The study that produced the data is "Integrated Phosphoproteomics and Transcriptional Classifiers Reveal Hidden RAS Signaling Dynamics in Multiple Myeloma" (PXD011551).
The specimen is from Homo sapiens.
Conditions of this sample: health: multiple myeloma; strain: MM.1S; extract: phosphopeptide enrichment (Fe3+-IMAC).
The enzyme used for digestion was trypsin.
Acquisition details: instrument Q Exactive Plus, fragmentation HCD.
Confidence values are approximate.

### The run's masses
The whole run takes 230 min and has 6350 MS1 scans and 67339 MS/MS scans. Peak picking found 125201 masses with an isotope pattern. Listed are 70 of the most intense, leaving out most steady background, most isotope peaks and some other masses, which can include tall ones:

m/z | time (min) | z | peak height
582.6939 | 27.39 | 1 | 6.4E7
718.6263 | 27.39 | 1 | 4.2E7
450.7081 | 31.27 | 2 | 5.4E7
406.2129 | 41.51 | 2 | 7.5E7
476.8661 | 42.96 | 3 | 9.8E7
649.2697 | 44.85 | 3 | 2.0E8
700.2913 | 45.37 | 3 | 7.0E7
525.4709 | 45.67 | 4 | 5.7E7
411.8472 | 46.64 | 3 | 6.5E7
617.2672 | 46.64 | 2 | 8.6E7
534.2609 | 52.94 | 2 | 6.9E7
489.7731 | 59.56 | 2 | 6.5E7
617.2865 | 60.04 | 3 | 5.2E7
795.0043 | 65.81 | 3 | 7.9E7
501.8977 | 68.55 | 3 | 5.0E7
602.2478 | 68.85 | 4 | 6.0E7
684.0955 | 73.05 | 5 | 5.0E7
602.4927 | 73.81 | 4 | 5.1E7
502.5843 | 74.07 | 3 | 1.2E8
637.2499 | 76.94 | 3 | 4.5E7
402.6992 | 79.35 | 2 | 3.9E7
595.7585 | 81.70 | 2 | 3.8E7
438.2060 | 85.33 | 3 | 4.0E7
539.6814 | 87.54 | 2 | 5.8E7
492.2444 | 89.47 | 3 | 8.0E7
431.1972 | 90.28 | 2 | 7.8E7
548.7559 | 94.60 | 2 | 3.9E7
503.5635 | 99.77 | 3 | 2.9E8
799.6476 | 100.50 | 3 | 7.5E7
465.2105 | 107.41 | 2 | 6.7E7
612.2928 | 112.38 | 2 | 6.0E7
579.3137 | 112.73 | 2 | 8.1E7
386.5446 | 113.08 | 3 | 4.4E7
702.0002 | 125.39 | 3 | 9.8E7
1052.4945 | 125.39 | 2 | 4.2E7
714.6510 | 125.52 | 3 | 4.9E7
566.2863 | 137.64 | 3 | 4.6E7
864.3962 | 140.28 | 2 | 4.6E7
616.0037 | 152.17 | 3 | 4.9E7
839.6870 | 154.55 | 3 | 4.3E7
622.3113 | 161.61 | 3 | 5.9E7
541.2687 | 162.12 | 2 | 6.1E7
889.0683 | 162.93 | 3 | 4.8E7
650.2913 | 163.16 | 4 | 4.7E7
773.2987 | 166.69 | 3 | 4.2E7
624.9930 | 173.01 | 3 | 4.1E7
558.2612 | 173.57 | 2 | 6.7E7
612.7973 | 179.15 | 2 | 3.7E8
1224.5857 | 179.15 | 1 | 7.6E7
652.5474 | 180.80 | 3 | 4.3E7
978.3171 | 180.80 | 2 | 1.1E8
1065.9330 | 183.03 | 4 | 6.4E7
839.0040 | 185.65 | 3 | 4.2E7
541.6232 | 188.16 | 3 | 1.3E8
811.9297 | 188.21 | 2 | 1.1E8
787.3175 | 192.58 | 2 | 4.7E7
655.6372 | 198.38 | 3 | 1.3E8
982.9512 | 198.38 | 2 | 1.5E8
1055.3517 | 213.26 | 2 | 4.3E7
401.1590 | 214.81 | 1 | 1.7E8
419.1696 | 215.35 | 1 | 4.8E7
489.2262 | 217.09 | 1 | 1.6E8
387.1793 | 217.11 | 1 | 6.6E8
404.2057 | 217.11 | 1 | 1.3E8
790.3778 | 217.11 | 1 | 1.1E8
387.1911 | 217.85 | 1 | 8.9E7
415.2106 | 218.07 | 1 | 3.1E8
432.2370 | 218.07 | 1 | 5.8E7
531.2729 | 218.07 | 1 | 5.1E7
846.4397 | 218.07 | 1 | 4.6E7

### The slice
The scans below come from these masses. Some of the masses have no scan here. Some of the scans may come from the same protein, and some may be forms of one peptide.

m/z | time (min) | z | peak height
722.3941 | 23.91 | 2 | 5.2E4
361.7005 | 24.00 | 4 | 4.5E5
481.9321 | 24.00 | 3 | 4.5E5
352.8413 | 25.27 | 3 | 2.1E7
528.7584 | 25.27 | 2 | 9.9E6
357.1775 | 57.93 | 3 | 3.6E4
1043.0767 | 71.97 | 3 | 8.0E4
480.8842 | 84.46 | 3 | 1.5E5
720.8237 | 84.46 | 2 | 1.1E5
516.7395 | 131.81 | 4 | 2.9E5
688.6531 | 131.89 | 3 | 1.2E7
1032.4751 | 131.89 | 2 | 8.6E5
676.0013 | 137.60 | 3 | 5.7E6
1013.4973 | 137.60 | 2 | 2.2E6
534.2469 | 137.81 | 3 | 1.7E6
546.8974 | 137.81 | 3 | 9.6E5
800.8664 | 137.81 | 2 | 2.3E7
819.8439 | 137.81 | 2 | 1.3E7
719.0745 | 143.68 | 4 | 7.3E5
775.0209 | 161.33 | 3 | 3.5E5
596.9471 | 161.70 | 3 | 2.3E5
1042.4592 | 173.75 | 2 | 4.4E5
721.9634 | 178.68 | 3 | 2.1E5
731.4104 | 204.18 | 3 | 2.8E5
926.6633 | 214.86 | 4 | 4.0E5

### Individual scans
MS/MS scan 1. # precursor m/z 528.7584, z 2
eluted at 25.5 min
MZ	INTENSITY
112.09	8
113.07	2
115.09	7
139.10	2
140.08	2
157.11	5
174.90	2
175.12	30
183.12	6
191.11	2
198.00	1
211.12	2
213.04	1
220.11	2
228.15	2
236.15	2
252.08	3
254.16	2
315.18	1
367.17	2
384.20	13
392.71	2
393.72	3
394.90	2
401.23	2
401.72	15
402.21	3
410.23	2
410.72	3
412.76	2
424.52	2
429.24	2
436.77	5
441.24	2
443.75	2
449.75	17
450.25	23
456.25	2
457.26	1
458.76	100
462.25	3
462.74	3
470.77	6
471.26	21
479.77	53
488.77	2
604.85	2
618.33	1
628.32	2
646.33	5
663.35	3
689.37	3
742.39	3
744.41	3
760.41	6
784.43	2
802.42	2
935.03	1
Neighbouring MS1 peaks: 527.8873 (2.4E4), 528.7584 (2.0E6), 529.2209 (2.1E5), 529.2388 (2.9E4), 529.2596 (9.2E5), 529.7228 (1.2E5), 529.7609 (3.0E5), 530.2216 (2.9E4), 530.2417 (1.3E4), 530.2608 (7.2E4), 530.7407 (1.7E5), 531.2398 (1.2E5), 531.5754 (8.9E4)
Plausible peptides:
* RASS(ph)PFRR [near certain]
Source protein: Nucleolar and coiled-body phosphoprotein 1 (NOLC1, Q14978)
Annotated peaks: y1 = 175.12 | b2 = 228.15 | b3 = 315.18 | y1-H2O = 157.11 | y7-H3PO4 = 802.42 | y7-H3PO4++ = 401.72 | b2-NH3 = 211.12 | b4-H3PO4 = 384.20 | b6-H3PO4 = 628.32 | b7-H3PO4 = 784.43 | b7-H3PO4++ = 392.71 | precursor-H3PO4++ = 479.77 | internal-PFR = 401.23 | imm. R-NH3 = 112.09

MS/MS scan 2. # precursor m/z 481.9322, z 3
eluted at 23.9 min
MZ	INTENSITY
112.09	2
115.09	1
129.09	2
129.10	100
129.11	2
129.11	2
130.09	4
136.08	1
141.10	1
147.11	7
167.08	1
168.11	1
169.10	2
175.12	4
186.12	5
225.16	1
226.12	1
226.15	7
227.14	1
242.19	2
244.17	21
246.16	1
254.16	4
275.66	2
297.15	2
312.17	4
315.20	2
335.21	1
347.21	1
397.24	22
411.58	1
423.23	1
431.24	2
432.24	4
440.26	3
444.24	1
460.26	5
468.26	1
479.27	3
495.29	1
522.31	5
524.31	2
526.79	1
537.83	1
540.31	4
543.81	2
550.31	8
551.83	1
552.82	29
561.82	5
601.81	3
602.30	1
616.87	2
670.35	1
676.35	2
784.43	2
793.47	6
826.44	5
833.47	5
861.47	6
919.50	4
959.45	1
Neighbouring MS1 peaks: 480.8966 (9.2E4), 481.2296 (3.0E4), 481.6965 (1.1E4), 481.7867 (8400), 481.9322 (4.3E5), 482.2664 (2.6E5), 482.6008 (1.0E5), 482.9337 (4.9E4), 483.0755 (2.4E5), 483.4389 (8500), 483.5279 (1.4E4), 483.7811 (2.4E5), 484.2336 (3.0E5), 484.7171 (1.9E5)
Plausible peptides:
* LKGKGS(ph)PRPQAPK [near certain]
Source protein: Nucleolar and coiled-body phosphoprotein 1 (NOLC1, Q14978)
Annotated peaks: y1 = 147.11 | y2 = 244.17 | y3 = 315.20 | y5 = 540.31 | y7 = 793.47 | y7++ = 397.24 | y11++ = 601.81 | y12+++ = 444.24 | b2 = 242.19 | y1-H2O = 129.10 | y1-NH3 = 130.09 | y2-H2O = 226.15 | y2-NH3 = 227.14 | y9-H3PO4 = 919.50 | y9-H3PO4++ = 460.26 | y10-H3PO4++ = 524.31 | y11-H3PO4++ = 552.82 | y12-H3PO4++ = 616.87 | b2-NH3 = 225.16 | b3-H2O++ = 141.10 | b11-H3PO4++ = 551.83 | internal-PQA = 297.15 | internal-PRPQ = 479.27 | internal-PRPQA = 550.31 | imm. R-NH3 = 112.09 | imm. R = 129.11

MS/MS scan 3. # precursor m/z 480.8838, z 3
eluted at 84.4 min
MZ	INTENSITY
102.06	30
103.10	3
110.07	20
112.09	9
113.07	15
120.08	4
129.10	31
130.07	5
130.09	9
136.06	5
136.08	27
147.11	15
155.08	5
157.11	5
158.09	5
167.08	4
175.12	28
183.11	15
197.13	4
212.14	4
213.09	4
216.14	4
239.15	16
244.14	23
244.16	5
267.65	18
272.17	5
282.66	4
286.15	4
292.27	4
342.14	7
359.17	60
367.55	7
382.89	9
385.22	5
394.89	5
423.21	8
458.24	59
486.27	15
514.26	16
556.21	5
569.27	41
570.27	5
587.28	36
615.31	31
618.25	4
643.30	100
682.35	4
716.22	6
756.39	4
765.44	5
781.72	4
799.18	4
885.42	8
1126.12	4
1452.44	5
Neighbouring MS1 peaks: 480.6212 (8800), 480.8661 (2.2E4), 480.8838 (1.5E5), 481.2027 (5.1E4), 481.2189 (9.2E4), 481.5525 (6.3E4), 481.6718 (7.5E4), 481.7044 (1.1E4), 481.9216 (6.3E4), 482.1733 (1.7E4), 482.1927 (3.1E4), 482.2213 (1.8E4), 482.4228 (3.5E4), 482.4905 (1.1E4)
Plausible peptides:
* VREEEIEVDS(ph)R [near certain]
Source protein: Nucleolar and coiled-body phosphoprotein 1 (NOLC1, Q14978)
Annotated peaks: y1 = 175.12 | y4 = 556.21 | b3 = 385.22 | b4 = 514.26 | b5 = 643.30 | b6 = 756.39 | b7 = 885.42 | y1-H2O = 157.11 | y1-NH3 = 158.09 | y2-H3PO4 = 244.14 | y3-H3PO4 = 359.17 | y4-H3PO4 = 458.24 | y5-H3PO4 = 587.28 | b2-NH3 = 239.15 | a4 = 486.27 | a5 = 615.31 | internal-RE = 286.15 | imm. E = 102.06 | imm. R-NH3 = 112.09

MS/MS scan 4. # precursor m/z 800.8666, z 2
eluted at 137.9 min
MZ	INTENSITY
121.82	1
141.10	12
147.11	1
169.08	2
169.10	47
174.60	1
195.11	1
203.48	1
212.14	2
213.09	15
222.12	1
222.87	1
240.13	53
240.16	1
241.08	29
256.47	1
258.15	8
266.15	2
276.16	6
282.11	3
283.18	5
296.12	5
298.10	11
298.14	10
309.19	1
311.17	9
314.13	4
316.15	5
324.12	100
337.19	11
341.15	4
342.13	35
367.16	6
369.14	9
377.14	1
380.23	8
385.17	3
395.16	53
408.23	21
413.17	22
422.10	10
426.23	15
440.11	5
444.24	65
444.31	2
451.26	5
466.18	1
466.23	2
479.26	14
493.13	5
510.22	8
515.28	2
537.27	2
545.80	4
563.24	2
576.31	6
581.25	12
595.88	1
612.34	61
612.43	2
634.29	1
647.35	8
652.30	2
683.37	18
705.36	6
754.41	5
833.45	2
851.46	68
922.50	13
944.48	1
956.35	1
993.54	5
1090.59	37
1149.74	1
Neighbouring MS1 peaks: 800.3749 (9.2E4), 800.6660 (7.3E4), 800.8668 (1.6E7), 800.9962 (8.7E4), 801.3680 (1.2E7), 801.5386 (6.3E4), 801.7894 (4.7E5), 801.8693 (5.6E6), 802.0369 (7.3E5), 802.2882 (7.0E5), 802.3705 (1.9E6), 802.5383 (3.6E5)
Plausible peptides:
* (ac)-S(ph)ETAPAAPAAPAPAEK [very likely]
* (ac)-SET(ph)APAAPAAPAPAEK [long shot]
Source protein: Histone H1.4 (H1-4, P10412)
Annotated peaks under the best match: y1 = 147.11 | y2 = 276.16 | y4 = 444.24 | y5 = 515.28 | y6 = 612.34 | y7 = 683.37 | y8 = 754.41 | y9 = 851.46 | y9++ = 426.23 | y10 = 922.50 | y11 = 993.54 | y12 = 1090.59 | y12++ = 545.80 | b3 = 440.11 | y2-H2O = 258.15 | y9-H2O = 833.45 | b2-H3PO4 = 241.08 | b3-H3PO4 = 342.13 | b3-H2O = 422.10 | b4-H3PO4 = 413.17 | b4-H2O = 493.13 | b5-H3PO4 = 510.22 | b6-H3PO4 = 581.25 | internal-AP-CO = 141.10 | internal-AP = 169.10 | internal-APA = 240.13 | internal-PAP = 266.15 | internal-PAE = 298.14 | internal-APAA = 311.17 | internal-PAAP = 337.19 | internal-PAAPA = 408.23 | internal-PAAPAA = 479.26

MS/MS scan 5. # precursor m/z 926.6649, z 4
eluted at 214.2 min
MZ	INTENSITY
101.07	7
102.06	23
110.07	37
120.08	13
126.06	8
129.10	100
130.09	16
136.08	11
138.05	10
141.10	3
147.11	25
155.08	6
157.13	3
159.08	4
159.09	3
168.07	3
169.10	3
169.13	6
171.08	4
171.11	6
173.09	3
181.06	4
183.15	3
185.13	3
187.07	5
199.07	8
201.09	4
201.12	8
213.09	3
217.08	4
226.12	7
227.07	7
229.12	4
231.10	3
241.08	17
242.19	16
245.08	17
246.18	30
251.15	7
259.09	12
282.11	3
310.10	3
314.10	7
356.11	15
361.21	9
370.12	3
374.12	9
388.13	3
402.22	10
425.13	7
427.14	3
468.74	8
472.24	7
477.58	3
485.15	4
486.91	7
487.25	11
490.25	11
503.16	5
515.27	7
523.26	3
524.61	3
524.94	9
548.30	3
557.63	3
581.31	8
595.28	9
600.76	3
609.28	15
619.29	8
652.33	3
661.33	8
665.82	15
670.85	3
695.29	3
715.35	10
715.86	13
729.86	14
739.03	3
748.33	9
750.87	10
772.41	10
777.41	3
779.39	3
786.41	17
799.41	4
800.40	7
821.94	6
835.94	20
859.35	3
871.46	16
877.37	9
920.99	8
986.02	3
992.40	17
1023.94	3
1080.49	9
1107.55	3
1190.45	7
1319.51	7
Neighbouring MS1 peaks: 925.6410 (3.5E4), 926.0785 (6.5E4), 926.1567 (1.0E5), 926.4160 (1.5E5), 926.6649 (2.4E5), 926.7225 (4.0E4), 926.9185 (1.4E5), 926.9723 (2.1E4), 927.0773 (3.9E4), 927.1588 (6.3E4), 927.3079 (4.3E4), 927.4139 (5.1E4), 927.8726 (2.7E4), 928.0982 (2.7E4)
Plausible peptides: unidentified

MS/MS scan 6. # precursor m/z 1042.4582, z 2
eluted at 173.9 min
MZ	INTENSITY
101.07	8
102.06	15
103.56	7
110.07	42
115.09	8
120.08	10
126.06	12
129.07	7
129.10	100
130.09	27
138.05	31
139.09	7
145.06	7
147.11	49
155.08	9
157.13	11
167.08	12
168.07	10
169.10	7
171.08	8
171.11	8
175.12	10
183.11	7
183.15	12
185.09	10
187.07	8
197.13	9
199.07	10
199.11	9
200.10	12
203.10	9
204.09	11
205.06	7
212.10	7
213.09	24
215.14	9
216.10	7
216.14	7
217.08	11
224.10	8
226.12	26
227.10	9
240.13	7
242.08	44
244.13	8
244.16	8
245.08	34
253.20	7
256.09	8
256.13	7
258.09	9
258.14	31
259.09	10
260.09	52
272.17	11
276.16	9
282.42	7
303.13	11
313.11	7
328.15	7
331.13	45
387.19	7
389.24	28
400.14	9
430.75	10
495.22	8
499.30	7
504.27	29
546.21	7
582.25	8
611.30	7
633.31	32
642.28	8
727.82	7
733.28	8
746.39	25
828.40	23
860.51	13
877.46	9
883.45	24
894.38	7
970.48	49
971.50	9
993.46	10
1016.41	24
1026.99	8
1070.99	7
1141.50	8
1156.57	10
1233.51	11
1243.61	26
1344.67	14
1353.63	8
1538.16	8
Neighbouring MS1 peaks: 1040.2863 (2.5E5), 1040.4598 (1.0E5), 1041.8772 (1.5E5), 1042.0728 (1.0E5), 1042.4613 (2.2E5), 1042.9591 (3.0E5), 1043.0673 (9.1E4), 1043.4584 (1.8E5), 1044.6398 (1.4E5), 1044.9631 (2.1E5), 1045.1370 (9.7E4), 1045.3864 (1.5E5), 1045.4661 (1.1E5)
Plausible peptides:
* GSDALS(ph)ETSSVSHIEDLEK [very likely]
Source protein: Pyridoxal-dependent decarboxylase domain-containing protein 1 (PDXDC1, Q6P996)
Annotated peaks: y1 = 147.11 | y2 = 276.16 | y3 = 389.24 | y4 = 504.27 | y5 = 633.31 | y6 = 746.39 | y7 = 883.45 | y8 = 970.48 | y10 = 1156.57 | y11 = 1243.61 | y12 = 1344.67 | b2 = 145.06 | b3 = 260.09 | b4 = 331.13 | y1-H2O = 129.10 | y1-NH3 = 130.09 | y2-H2O = 258.14 | y15-H3PO4++ = 828.40 | b3-H2O = 242.08 | b4-H2O = 313.11 | b7-H3PO4 = 642.28 | b14-H3PO4 = 1353.63 | a4 = 303.13 | precursor-H3PO4++ = 993.46 | internal-DA = 187.07 | internal-ED-CO = 217.08 | internal-ED = 245.08 | internal-SDAL = 387.19 | imm. E = 102.06 | imm. H = 110.07

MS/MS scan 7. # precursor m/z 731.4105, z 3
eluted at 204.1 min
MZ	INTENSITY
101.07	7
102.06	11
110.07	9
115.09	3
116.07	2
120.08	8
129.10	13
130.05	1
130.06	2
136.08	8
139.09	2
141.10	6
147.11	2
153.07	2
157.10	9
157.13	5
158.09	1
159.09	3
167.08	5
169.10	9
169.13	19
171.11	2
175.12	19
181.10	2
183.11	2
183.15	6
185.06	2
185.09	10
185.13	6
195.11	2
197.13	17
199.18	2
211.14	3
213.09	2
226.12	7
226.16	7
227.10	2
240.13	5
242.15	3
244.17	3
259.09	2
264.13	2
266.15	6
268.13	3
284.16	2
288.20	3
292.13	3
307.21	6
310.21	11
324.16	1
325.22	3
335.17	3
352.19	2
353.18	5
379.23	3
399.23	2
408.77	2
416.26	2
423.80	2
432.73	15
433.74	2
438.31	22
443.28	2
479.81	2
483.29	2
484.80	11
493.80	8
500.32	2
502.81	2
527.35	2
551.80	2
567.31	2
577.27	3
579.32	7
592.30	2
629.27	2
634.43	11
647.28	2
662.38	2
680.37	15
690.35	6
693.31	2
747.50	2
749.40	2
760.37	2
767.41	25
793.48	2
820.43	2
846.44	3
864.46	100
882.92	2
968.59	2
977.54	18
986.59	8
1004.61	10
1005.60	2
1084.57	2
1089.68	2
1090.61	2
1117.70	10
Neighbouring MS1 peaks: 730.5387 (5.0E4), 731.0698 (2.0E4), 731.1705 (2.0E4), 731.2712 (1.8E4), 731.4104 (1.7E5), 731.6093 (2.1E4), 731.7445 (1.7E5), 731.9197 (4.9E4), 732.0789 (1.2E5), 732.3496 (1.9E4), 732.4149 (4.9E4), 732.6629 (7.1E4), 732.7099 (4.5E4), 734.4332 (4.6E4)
Plausible peptides:
* KPVIPVLS(ph)STILPSTYQIR [very likely]
* KPVIPVLSS(ph)TILPSTYQIR [long shot]
Source protein: Phosphoinositide 3-kinase regulatory subunit 4 (PIK3R4, Q99570)
Annotated peaks under the best match: y1 = 175.12 | y2 = 288.20 | y3 = 416.26 | y4 = 579.32 | y5 = 680.37 | y6 = 767.41 | y7 = 864.46 | y7++ = 432.73 | y8 = 977.54 | y9 = 1090.61 | b2 = 226.16 | b3 = 325.22 | b4 = 438.31 | b6 = 634.43 | b10++ = 551.80 | y1-NH3 = 158.09 | y3-NH3 = 399.23 | y6-H2O = 749.40 | y7-H2O = 846.44 | y14-H2O++ = 820.43 | b3-H2O = 307.21 | b4-NH3++ = 211.14 | b8-H3PO4++ = 408.77 | b10-H3PO4 = 1004.61 | b10-H2O = 1084.57 | b10-H3PO4++ = 502.81 | b11-H3PO4 = 1117.70 | internal-PS-CO = 157.10 | internal-PS-H2O = 167.08 | internal-PV-CO = 169.13 | internal-PS = 185.09 | internal-PV = 197.13 | internal-QI = 242.15 | internal-YQ-CO = 264.13 | internal-YQ = 292.13 | internal-PVI = 310.21 | internal-PSTYQI = 690.35 | imm. Q = 101.07 | imm. Y = 136.08

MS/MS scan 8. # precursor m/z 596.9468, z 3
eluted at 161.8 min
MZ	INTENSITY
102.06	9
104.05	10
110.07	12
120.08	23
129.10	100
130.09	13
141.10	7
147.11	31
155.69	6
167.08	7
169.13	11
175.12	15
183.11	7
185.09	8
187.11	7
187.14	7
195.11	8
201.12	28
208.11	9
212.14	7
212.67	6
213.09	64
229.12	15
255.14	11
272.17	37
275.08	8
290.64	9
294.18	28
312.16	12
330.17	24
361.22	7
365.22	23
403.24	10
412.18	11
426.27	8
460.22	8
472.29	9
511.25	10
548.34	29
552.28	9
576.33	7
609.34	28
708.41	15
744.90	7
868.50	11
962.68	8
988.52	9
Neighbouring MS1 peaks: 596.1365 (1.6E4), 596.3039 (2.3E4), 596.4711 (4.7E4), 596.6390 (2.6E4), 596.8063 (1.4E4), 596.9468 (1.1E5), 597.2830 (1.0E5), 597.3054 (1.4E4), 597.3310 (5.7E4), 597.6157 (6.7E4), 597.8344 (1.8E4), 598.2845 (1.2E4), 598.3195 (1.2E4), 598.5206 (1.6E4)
Plausible peptides:
* EGKDVNSSS(ph)PVMLAFK [toss-up]
* EGKDVNSS(ph)SPVMLAFK [long shot]
* EGKDVNS(ph)SSPVMLAFK [long shot]
Source protein: Translin-associated protein X (TSNAX, Q99598)
Annotated peaks under the best match: y1 = 147.11 | y2 = 294.18 | y3 = 365.22 | y3++ = 183.11 | y5 = 609.34 | y6 = 708.41 | y7++ = 403.24 | y1-H2O = 129.10 | y1-NH3 = 130.09 | b4-H2O = 412.18 | b5-H2O = 511.25 | a1 = 102.06 | imm. M = 104.05 | imm. F = 120.08

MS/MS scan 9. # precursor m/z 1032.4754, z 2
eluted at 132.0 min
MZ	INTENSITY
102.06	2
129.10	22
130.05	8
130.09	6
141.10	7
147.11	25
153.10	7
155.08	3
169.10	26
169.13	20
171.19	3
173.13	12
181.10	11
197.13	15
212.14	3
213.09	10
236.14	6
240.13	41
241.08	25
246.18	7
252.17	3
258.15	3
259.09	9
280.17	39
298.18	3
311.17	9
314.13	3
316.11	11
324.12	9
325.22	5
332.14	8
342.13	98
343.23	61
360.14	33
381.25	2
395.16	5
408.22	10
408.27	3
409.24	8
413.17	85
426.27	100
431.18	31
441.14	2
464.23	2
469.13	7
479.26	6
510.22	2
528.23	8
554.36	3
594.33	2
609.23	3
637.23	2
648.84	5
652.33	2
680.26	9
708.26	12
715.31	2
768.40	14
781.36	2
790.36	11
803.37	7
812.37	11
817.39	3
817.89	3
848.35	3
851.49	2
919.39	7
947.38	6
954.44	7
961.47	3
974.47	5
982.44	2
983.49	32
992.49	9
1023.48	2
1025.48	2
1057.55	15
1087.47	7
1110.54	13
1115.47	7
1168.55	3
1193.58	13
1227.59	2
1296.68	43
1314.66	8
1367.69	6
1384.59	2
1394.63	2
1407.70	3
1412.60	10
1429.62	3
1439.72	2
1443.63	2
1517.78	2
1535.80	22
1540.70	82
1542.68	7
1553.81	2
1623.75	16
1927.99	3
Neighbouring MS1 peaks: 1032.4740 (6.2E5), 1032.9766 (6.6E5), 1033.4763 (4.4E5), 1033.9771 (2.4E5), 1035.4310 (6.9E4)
Plausible peptides:
* S(ph)ETAPAAPAAPAPAEKT(ph)PVK [near certain]
Source protein: Histone H1.4 (H1-4, P10412)
Annotated peaks: y1 = 147.11 | y2 = 246.18 | y3 = 343.23 | b4 = 469.13 | b6 = 637.23 | b7 = 708.26 | b10 = 947.38 | b12 = 1115.47 | b15 = 1412.60 | b16 = 1540.70 | y1-H2O = 129.10 | y1-NH3 = 130.09 | y3-H2O = 325.22 | y4-H3PO4 = 426.27 | y5-H3PO4 = 554.36 | y8-H3PO4 = 851.49 | b17-H3PO4 = 1623.75 | b17-H3PO4++ = 812.37 | a4 = 441.14 | a6 = 609.23 | a7 = 680.26 | a10 = 919.39 | a12 = 1087.47 | precursor-H3PO4++ = 983.49 | precursor-H2O++ = 1023.48 | internal-APA = 240.13 | internal-APAA = 311.17 | internal-PAAPA = 408.22 | internal-PAAPAA = 479.26 | imm. E = 102.06

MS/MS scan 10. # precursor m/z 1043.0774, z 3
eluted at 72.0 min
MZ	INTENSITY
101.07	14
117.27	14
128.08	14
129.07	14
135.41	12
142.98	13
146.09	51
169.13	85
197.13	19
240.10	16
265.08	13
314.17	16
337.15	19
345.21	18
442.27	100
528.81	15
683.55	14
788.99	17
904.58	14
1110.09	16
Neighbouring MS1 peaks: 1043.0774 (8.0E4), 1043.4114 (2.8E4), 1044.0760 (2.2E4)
Plausible peptides: unidentified

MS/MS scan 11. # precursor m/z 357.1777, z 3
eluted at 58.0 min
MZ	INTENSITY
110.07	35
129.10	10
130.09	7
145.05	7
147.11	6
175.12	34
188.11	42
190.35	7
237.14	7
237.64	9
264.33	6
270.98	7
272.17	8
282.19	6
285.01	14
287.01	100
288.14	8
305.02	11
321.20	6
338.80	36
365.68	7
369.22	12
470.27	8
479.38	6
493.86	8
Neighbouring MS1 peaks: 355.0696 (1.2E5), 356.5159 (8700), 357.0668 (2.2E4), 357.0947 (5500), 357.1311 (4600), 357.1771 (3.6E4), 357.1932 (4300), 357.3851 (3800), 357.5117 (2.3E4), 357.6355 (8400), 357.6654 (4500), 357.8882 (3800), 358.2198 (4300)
Plausible peptides:
* HVS(ph)PVTPPR [near certain]
Source protein: Disintegrin and metalloproteinase domain-containing protein 9 (ADAM9, Q13443)
Annotated peaks: y1 = 175.12 | y2 = 272.17 | y3 = 369.22 | y4 = 470.27 | b2 = 237.14 | imm. H = 110.07

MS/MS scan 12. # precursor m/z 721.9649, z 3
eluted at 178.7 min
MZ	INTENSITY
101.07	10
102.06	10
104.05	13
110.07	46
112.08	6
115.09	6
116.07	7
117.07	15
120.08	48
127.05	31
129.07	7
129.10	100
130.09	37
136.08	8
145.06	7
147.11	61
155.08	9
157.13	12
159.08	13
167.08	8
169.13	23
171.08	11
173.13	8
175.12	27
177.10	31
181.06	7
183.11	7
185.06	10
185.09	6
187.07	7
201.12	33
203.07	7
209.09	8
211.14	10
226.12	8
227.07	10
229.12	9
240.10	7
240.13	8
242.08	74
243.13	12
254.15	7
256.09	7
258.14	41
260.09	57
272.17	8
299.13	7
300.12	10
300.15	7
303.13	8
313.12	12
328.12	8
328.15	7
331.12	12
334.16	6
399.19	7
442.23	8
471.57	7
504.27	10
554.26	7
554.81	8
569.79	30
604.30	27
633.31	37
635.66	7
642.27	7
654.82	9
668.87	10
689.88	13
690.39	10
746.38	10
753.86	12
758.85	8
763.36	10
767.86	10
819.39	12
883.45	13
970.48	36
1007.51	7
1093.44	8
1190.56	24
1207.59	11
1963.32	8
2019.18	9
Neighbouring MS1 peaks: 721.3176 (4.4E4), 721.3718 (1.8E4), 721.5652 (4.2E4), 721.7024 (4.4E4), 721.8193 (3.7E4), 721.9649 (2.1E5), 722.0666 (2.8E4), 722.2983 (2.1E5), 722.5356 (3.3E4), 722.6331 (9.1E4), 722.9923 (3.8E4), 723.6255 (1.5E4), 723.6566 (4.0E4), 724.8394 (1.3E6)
Compared with scan 6, this peptide measures about 79.97 Da heavier. Shared peaks include that scan's b3, b4, y1, y4, y5, y6, y7 and y8.
Plausible peptides:
* GSDALS(ph)ETSS(ph)VSHIEDLEK [toss-up]
* GSDALSETS(ph)S(ph)VSHIEDLEK [long shot]
* GSDALSET(ph)SS(ph)VSHIEDLEK [long shot]
Source protein: Pyridoxal-dependent decarboxylase domain-containing protein 1 (PDXDC1, Q6P996)
Annotated peaks under the best match: y1 = 147.11 | y4 = 504.27 | y5 = 633.31 | y6 = 746.38 | y7 = 883.45 | y7++ = 442.23 | y8 = 970.48 | b2 = 145.06 | b3 = 260.09 | b4 = 331.12 | y1-H2O = 129.10 | y1-NH3 = 130.09 | y2-H2O = 258.14 | y10-H3PO4++ = 569.79 | b2-H2O = 127.05 | b3-H2O = 242.08 | b4-H2O = 313.12 | b7-H3PO4 = 642.27 | a2 = 117.07 | a4 = 303.13 | internal-DA-CO = 159.08 | internal-SD-H2O = 185.06 | internal-DA = 187.07 | internal-DL-CO = 201.12 | internal-SD = 203.07 | internal-DL = 229.12 | internal-IE = 243.13 | internal-DAL = 300.15 | imm. E = 102.06 | imm. H = 110.07

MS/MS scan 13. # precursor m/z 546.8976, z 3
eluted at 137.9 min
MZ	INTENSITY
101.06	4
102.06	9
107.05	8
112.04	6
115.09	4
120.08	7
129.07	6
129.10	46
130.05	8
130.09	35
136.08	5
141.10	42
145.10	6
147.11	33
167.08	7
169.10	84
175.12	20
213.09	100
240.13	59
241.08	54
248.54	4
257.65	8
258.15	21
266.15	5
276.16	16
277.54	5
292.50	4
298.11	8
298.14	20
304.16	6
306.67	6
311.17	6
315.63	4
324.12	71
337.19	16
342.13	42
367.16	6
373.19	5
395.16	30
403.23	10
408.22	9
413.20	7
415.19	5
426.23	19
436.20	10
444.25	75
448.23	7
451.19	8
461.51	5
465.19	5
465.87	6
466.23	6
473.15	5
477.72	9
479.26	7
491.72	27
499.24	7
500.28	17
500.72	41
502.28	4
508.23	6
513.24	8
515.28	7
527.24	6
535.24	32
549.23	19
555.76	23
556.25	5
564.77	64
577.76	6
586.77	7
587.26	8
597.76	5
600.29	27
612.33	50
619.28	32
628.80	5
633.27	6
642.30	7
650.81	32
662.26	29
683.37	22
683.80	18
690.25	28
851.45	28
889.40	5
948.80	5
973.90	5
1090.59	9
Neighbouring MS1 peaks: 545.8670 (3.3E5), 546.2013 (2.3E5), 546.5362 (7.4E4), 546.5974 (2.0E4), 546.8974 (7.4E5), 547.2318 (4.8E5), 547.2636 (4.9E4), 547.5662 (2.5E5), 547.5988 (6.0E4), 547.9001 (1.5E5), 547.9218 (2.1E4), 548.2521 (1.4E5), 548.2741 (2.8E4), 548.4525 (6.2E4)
Relative to scan 4, this peptide measures about 37.95 Da heavier. Recurring here: that scan's y2, y4, y5, y6, y7, y9, y9++ and y12.
Plausible peptides:
* S(ph)ET(ph)APAAPAAPAPAEK [near certain]
Source protein: Histone H1.4 (H1-4, P10412)
Annotated peaks: y1 = 147.11 | y2 = 276.16 | y4 = 444.25 | y5 = 515.28 | y5++ = 258.15 | y6 = 612.33 | y6++ = 306.67 | y7 = 683.37 | y9 = 851.45 | y9++ = 426.23 | y12 = 1090.59 | y1-H2O = 129.10 | y1-NH3 = 130.09 | b7-H3PO4 = 690.25 | internal-APA = 240.13 | internal-PAP = 266.15 | internal-PAE = 298.14 | internal-APAA = 311.17 | internal-PAAP = 337.19 | internal-PAAPA = 408.22 | internal-PAPAE = 466.23 | internal-PAAPAA = 479.26 | imm. E = 102.06

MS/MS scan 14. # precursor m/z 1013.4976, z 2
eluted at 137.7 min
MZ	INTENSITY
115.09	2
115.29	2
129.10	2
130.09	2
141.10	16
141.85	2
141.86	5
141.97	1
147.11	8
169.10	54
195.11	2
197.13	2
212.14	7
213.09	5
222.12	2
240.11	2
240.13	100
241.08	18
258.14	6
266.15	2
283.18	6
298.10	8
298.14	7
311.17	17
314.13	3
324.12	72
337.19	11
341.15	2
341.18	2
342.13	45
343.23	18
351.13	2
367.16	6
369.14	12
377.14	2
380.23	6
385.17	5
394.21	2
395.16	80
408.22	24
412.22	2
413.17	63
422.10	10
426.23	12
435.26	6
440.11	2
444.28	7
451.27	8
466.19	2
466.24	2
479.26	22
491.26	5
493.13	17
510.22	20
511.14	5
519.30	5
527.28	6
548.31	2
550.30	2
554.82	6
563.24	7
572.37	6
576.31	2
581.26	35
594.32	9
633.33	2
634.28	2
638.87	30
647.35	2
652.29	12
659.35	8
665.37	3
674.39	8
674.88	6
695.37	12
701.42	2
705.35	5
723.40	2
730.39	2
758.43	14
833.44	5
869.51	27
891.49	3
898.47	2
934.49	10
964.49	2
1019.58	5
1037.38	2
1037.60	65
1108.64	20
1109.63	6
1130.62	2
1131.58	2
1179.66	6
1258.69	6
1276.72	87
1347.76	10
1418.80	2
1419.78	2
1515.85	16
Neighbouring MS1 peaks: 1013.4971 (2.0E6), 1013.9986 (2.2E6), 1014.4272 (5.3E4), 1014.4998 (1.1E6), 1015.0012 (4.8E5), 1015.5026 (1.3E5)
Compared with scan 4, the neutral mass is about 425.26 Da heavier. Shared peaks include scan 4's b3 and y1. Shifted by that mass: that scan's y2 to 701.42 (y6 here), y4 to 869.51 (y8 here), y6 to 1037.60 (y10 here), y7 to 1108.64 (y11 here), y8 to 1179.66 (y12 here).
Plausible peptides:
* (ac)-S(ph)ETAPAAPAAPAPAEKTPVK [near certain]
Source protein: Histone H1.4 (H1-4, P10412)
Annotated peaks: y1 = 147.11 | y3 = 343.23 | y4 = 444.28 | y5 = 572.37 | y6 = 701.42 | y8 = 869.51 | y10 = 1037.60 | y10++ = 519.30 | y11 = 1108.64 | y11++ = 554.82 | y12 = 1179.66 | y13 = 1276.72 | y13++ = 638.87 | y14 = 1347.76 | y14++ = 674.39 | y15 = 1418.80 | y16 = 1515.85 | y16++ = 758.43 | b3 = 440.11 | b4 = 511.14 | y1-H2O = 129.10 | y1-NH3 = 130.09 | y10-H2O = 1019.58 | b2-H3PO4 = 241.08 | b3-H3PO4 = 342.13 | b3-H2O = 422.10 | b4-H3PO4 = 413.17 | b4-H2O = 493.13 | b5-H3PO4 = 510.22 | b6-H3PO4 = 581.26 | b7-H3PO4 = 652.29 | internal-AP-CO = 141.10 | internal-AP = 169.10 | internal-PV = 197.13 | internal-APA = 240.13 | internal-EK = 258.14 | internal-PAP = 266.15 | internal-PAE = 298.14 | internal-APAA = 311.17 | internal-PAAP = 337.19 | internal-TAPA = 341.18 | internal-PAAPA = 408.22 | internal-PAEK = 426.23 | internal-PAAPAA = 479.26 | internal-PAEKT = 527.28 | internal-PAPAEK = 594.32

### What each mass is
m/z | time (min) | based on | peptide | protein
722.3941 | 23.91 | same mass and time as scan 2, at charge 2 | LKGKGS(ph)PRPQAPK | NOLC1
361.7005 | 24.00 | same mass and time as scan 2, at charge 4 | LKGKGS(ph)PRPQAPK | NOLC1
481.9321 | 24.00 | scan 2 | LKGKGS(ph)PRPQAPK | NOLC1
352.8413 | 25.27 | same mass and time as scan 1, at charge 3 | RASS(ph)PFRR | NOLC1
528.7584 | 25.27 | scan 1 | RASS(ph)PFRR | NOLC1
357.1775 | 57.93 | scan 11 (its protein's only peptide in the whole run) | HVS(ph)PVTPPR | ADAM9 (rests on one peptide)
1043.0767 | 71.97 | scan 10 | unlabelled | -
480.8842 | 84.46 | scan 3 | VREEEIEVDS(ph)R | NOLC1
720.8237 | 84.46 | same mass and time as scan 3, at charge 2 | VREEEIEVDS(ph)R | NOLC1
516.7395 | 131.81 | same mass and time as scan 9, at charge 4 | S(ph)ETAPAAPAAPAPAEKT(ph)PVK | H1-4
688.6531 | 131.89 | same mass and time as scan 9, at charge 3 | S(ph)ETAPAAPAAPAPAEKT(ph)PVK | H1-4
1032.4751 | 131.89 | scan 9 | S(ph)ETAPAAPAAPAPAEKT(ph)PVK | H1-4
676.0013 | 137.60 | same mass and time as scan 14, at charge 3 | (ac)-S(ph)ETAPAAPAAPAPAEKTPVK | H1-4
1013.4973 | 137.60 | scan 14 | (ac)-S(ph)ETAPAAPAAPAPAEKTPVK | H1-4
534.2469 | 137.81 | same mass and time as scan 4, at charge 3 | (ac)-S(ph)ETAPAAPAAPAPAEK (site uncertain) | H1-4
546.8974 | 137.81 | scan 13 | S(ph)ET(ph)APAAPAAPAPAEK | H1-4
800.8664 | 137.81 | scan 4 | (ac)-S(ph)ETAPAAPAAPAPAEK (site uncertain) | H1-4
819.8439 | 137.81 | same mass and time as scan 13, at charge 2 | S(ph)ET(ph)APAAPAAPAPAEK | H1-4
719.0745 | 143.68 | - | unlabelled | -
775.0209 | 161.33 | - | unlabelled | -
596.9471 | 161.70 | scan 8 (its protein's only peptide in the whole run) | EGKDVNSSS(ph)PVMLAFK (site uncertain) | TSNAX (rests on one peptide)
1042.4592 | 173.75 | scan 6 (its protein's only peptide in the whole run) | GSDALS(ph)ETSSVSHIEDLEK | PDXDC1 (rests on one peptide)
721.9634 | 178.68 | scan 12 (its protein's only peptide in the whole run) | GSDALS(ph)ETSS(ph)VSHIEDLEK (site uncertain) | PDXDC1 (rests on one peptide)
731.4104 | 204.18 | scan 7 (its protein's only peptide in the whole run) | KPVIPVLS(ph)STILPSTYQIR (site uncertain) | PIK3R4 (rests on one peptide)
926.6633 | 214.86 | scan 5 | unlabelled | -

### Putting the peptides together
- Scans 1, 2 and 3: 3 peptides of Nucleolar and coiled-body phosphoprotein 1 (NOLC1, Q14978). These scans cover residues 533-545 and 620-638 of its 699 residues.
- Scans 4, 9, 13 and 14: 2 peptides of Histone H1.4 (H1-4, P10412). These scans cover residues 2-21 of its 219 residues.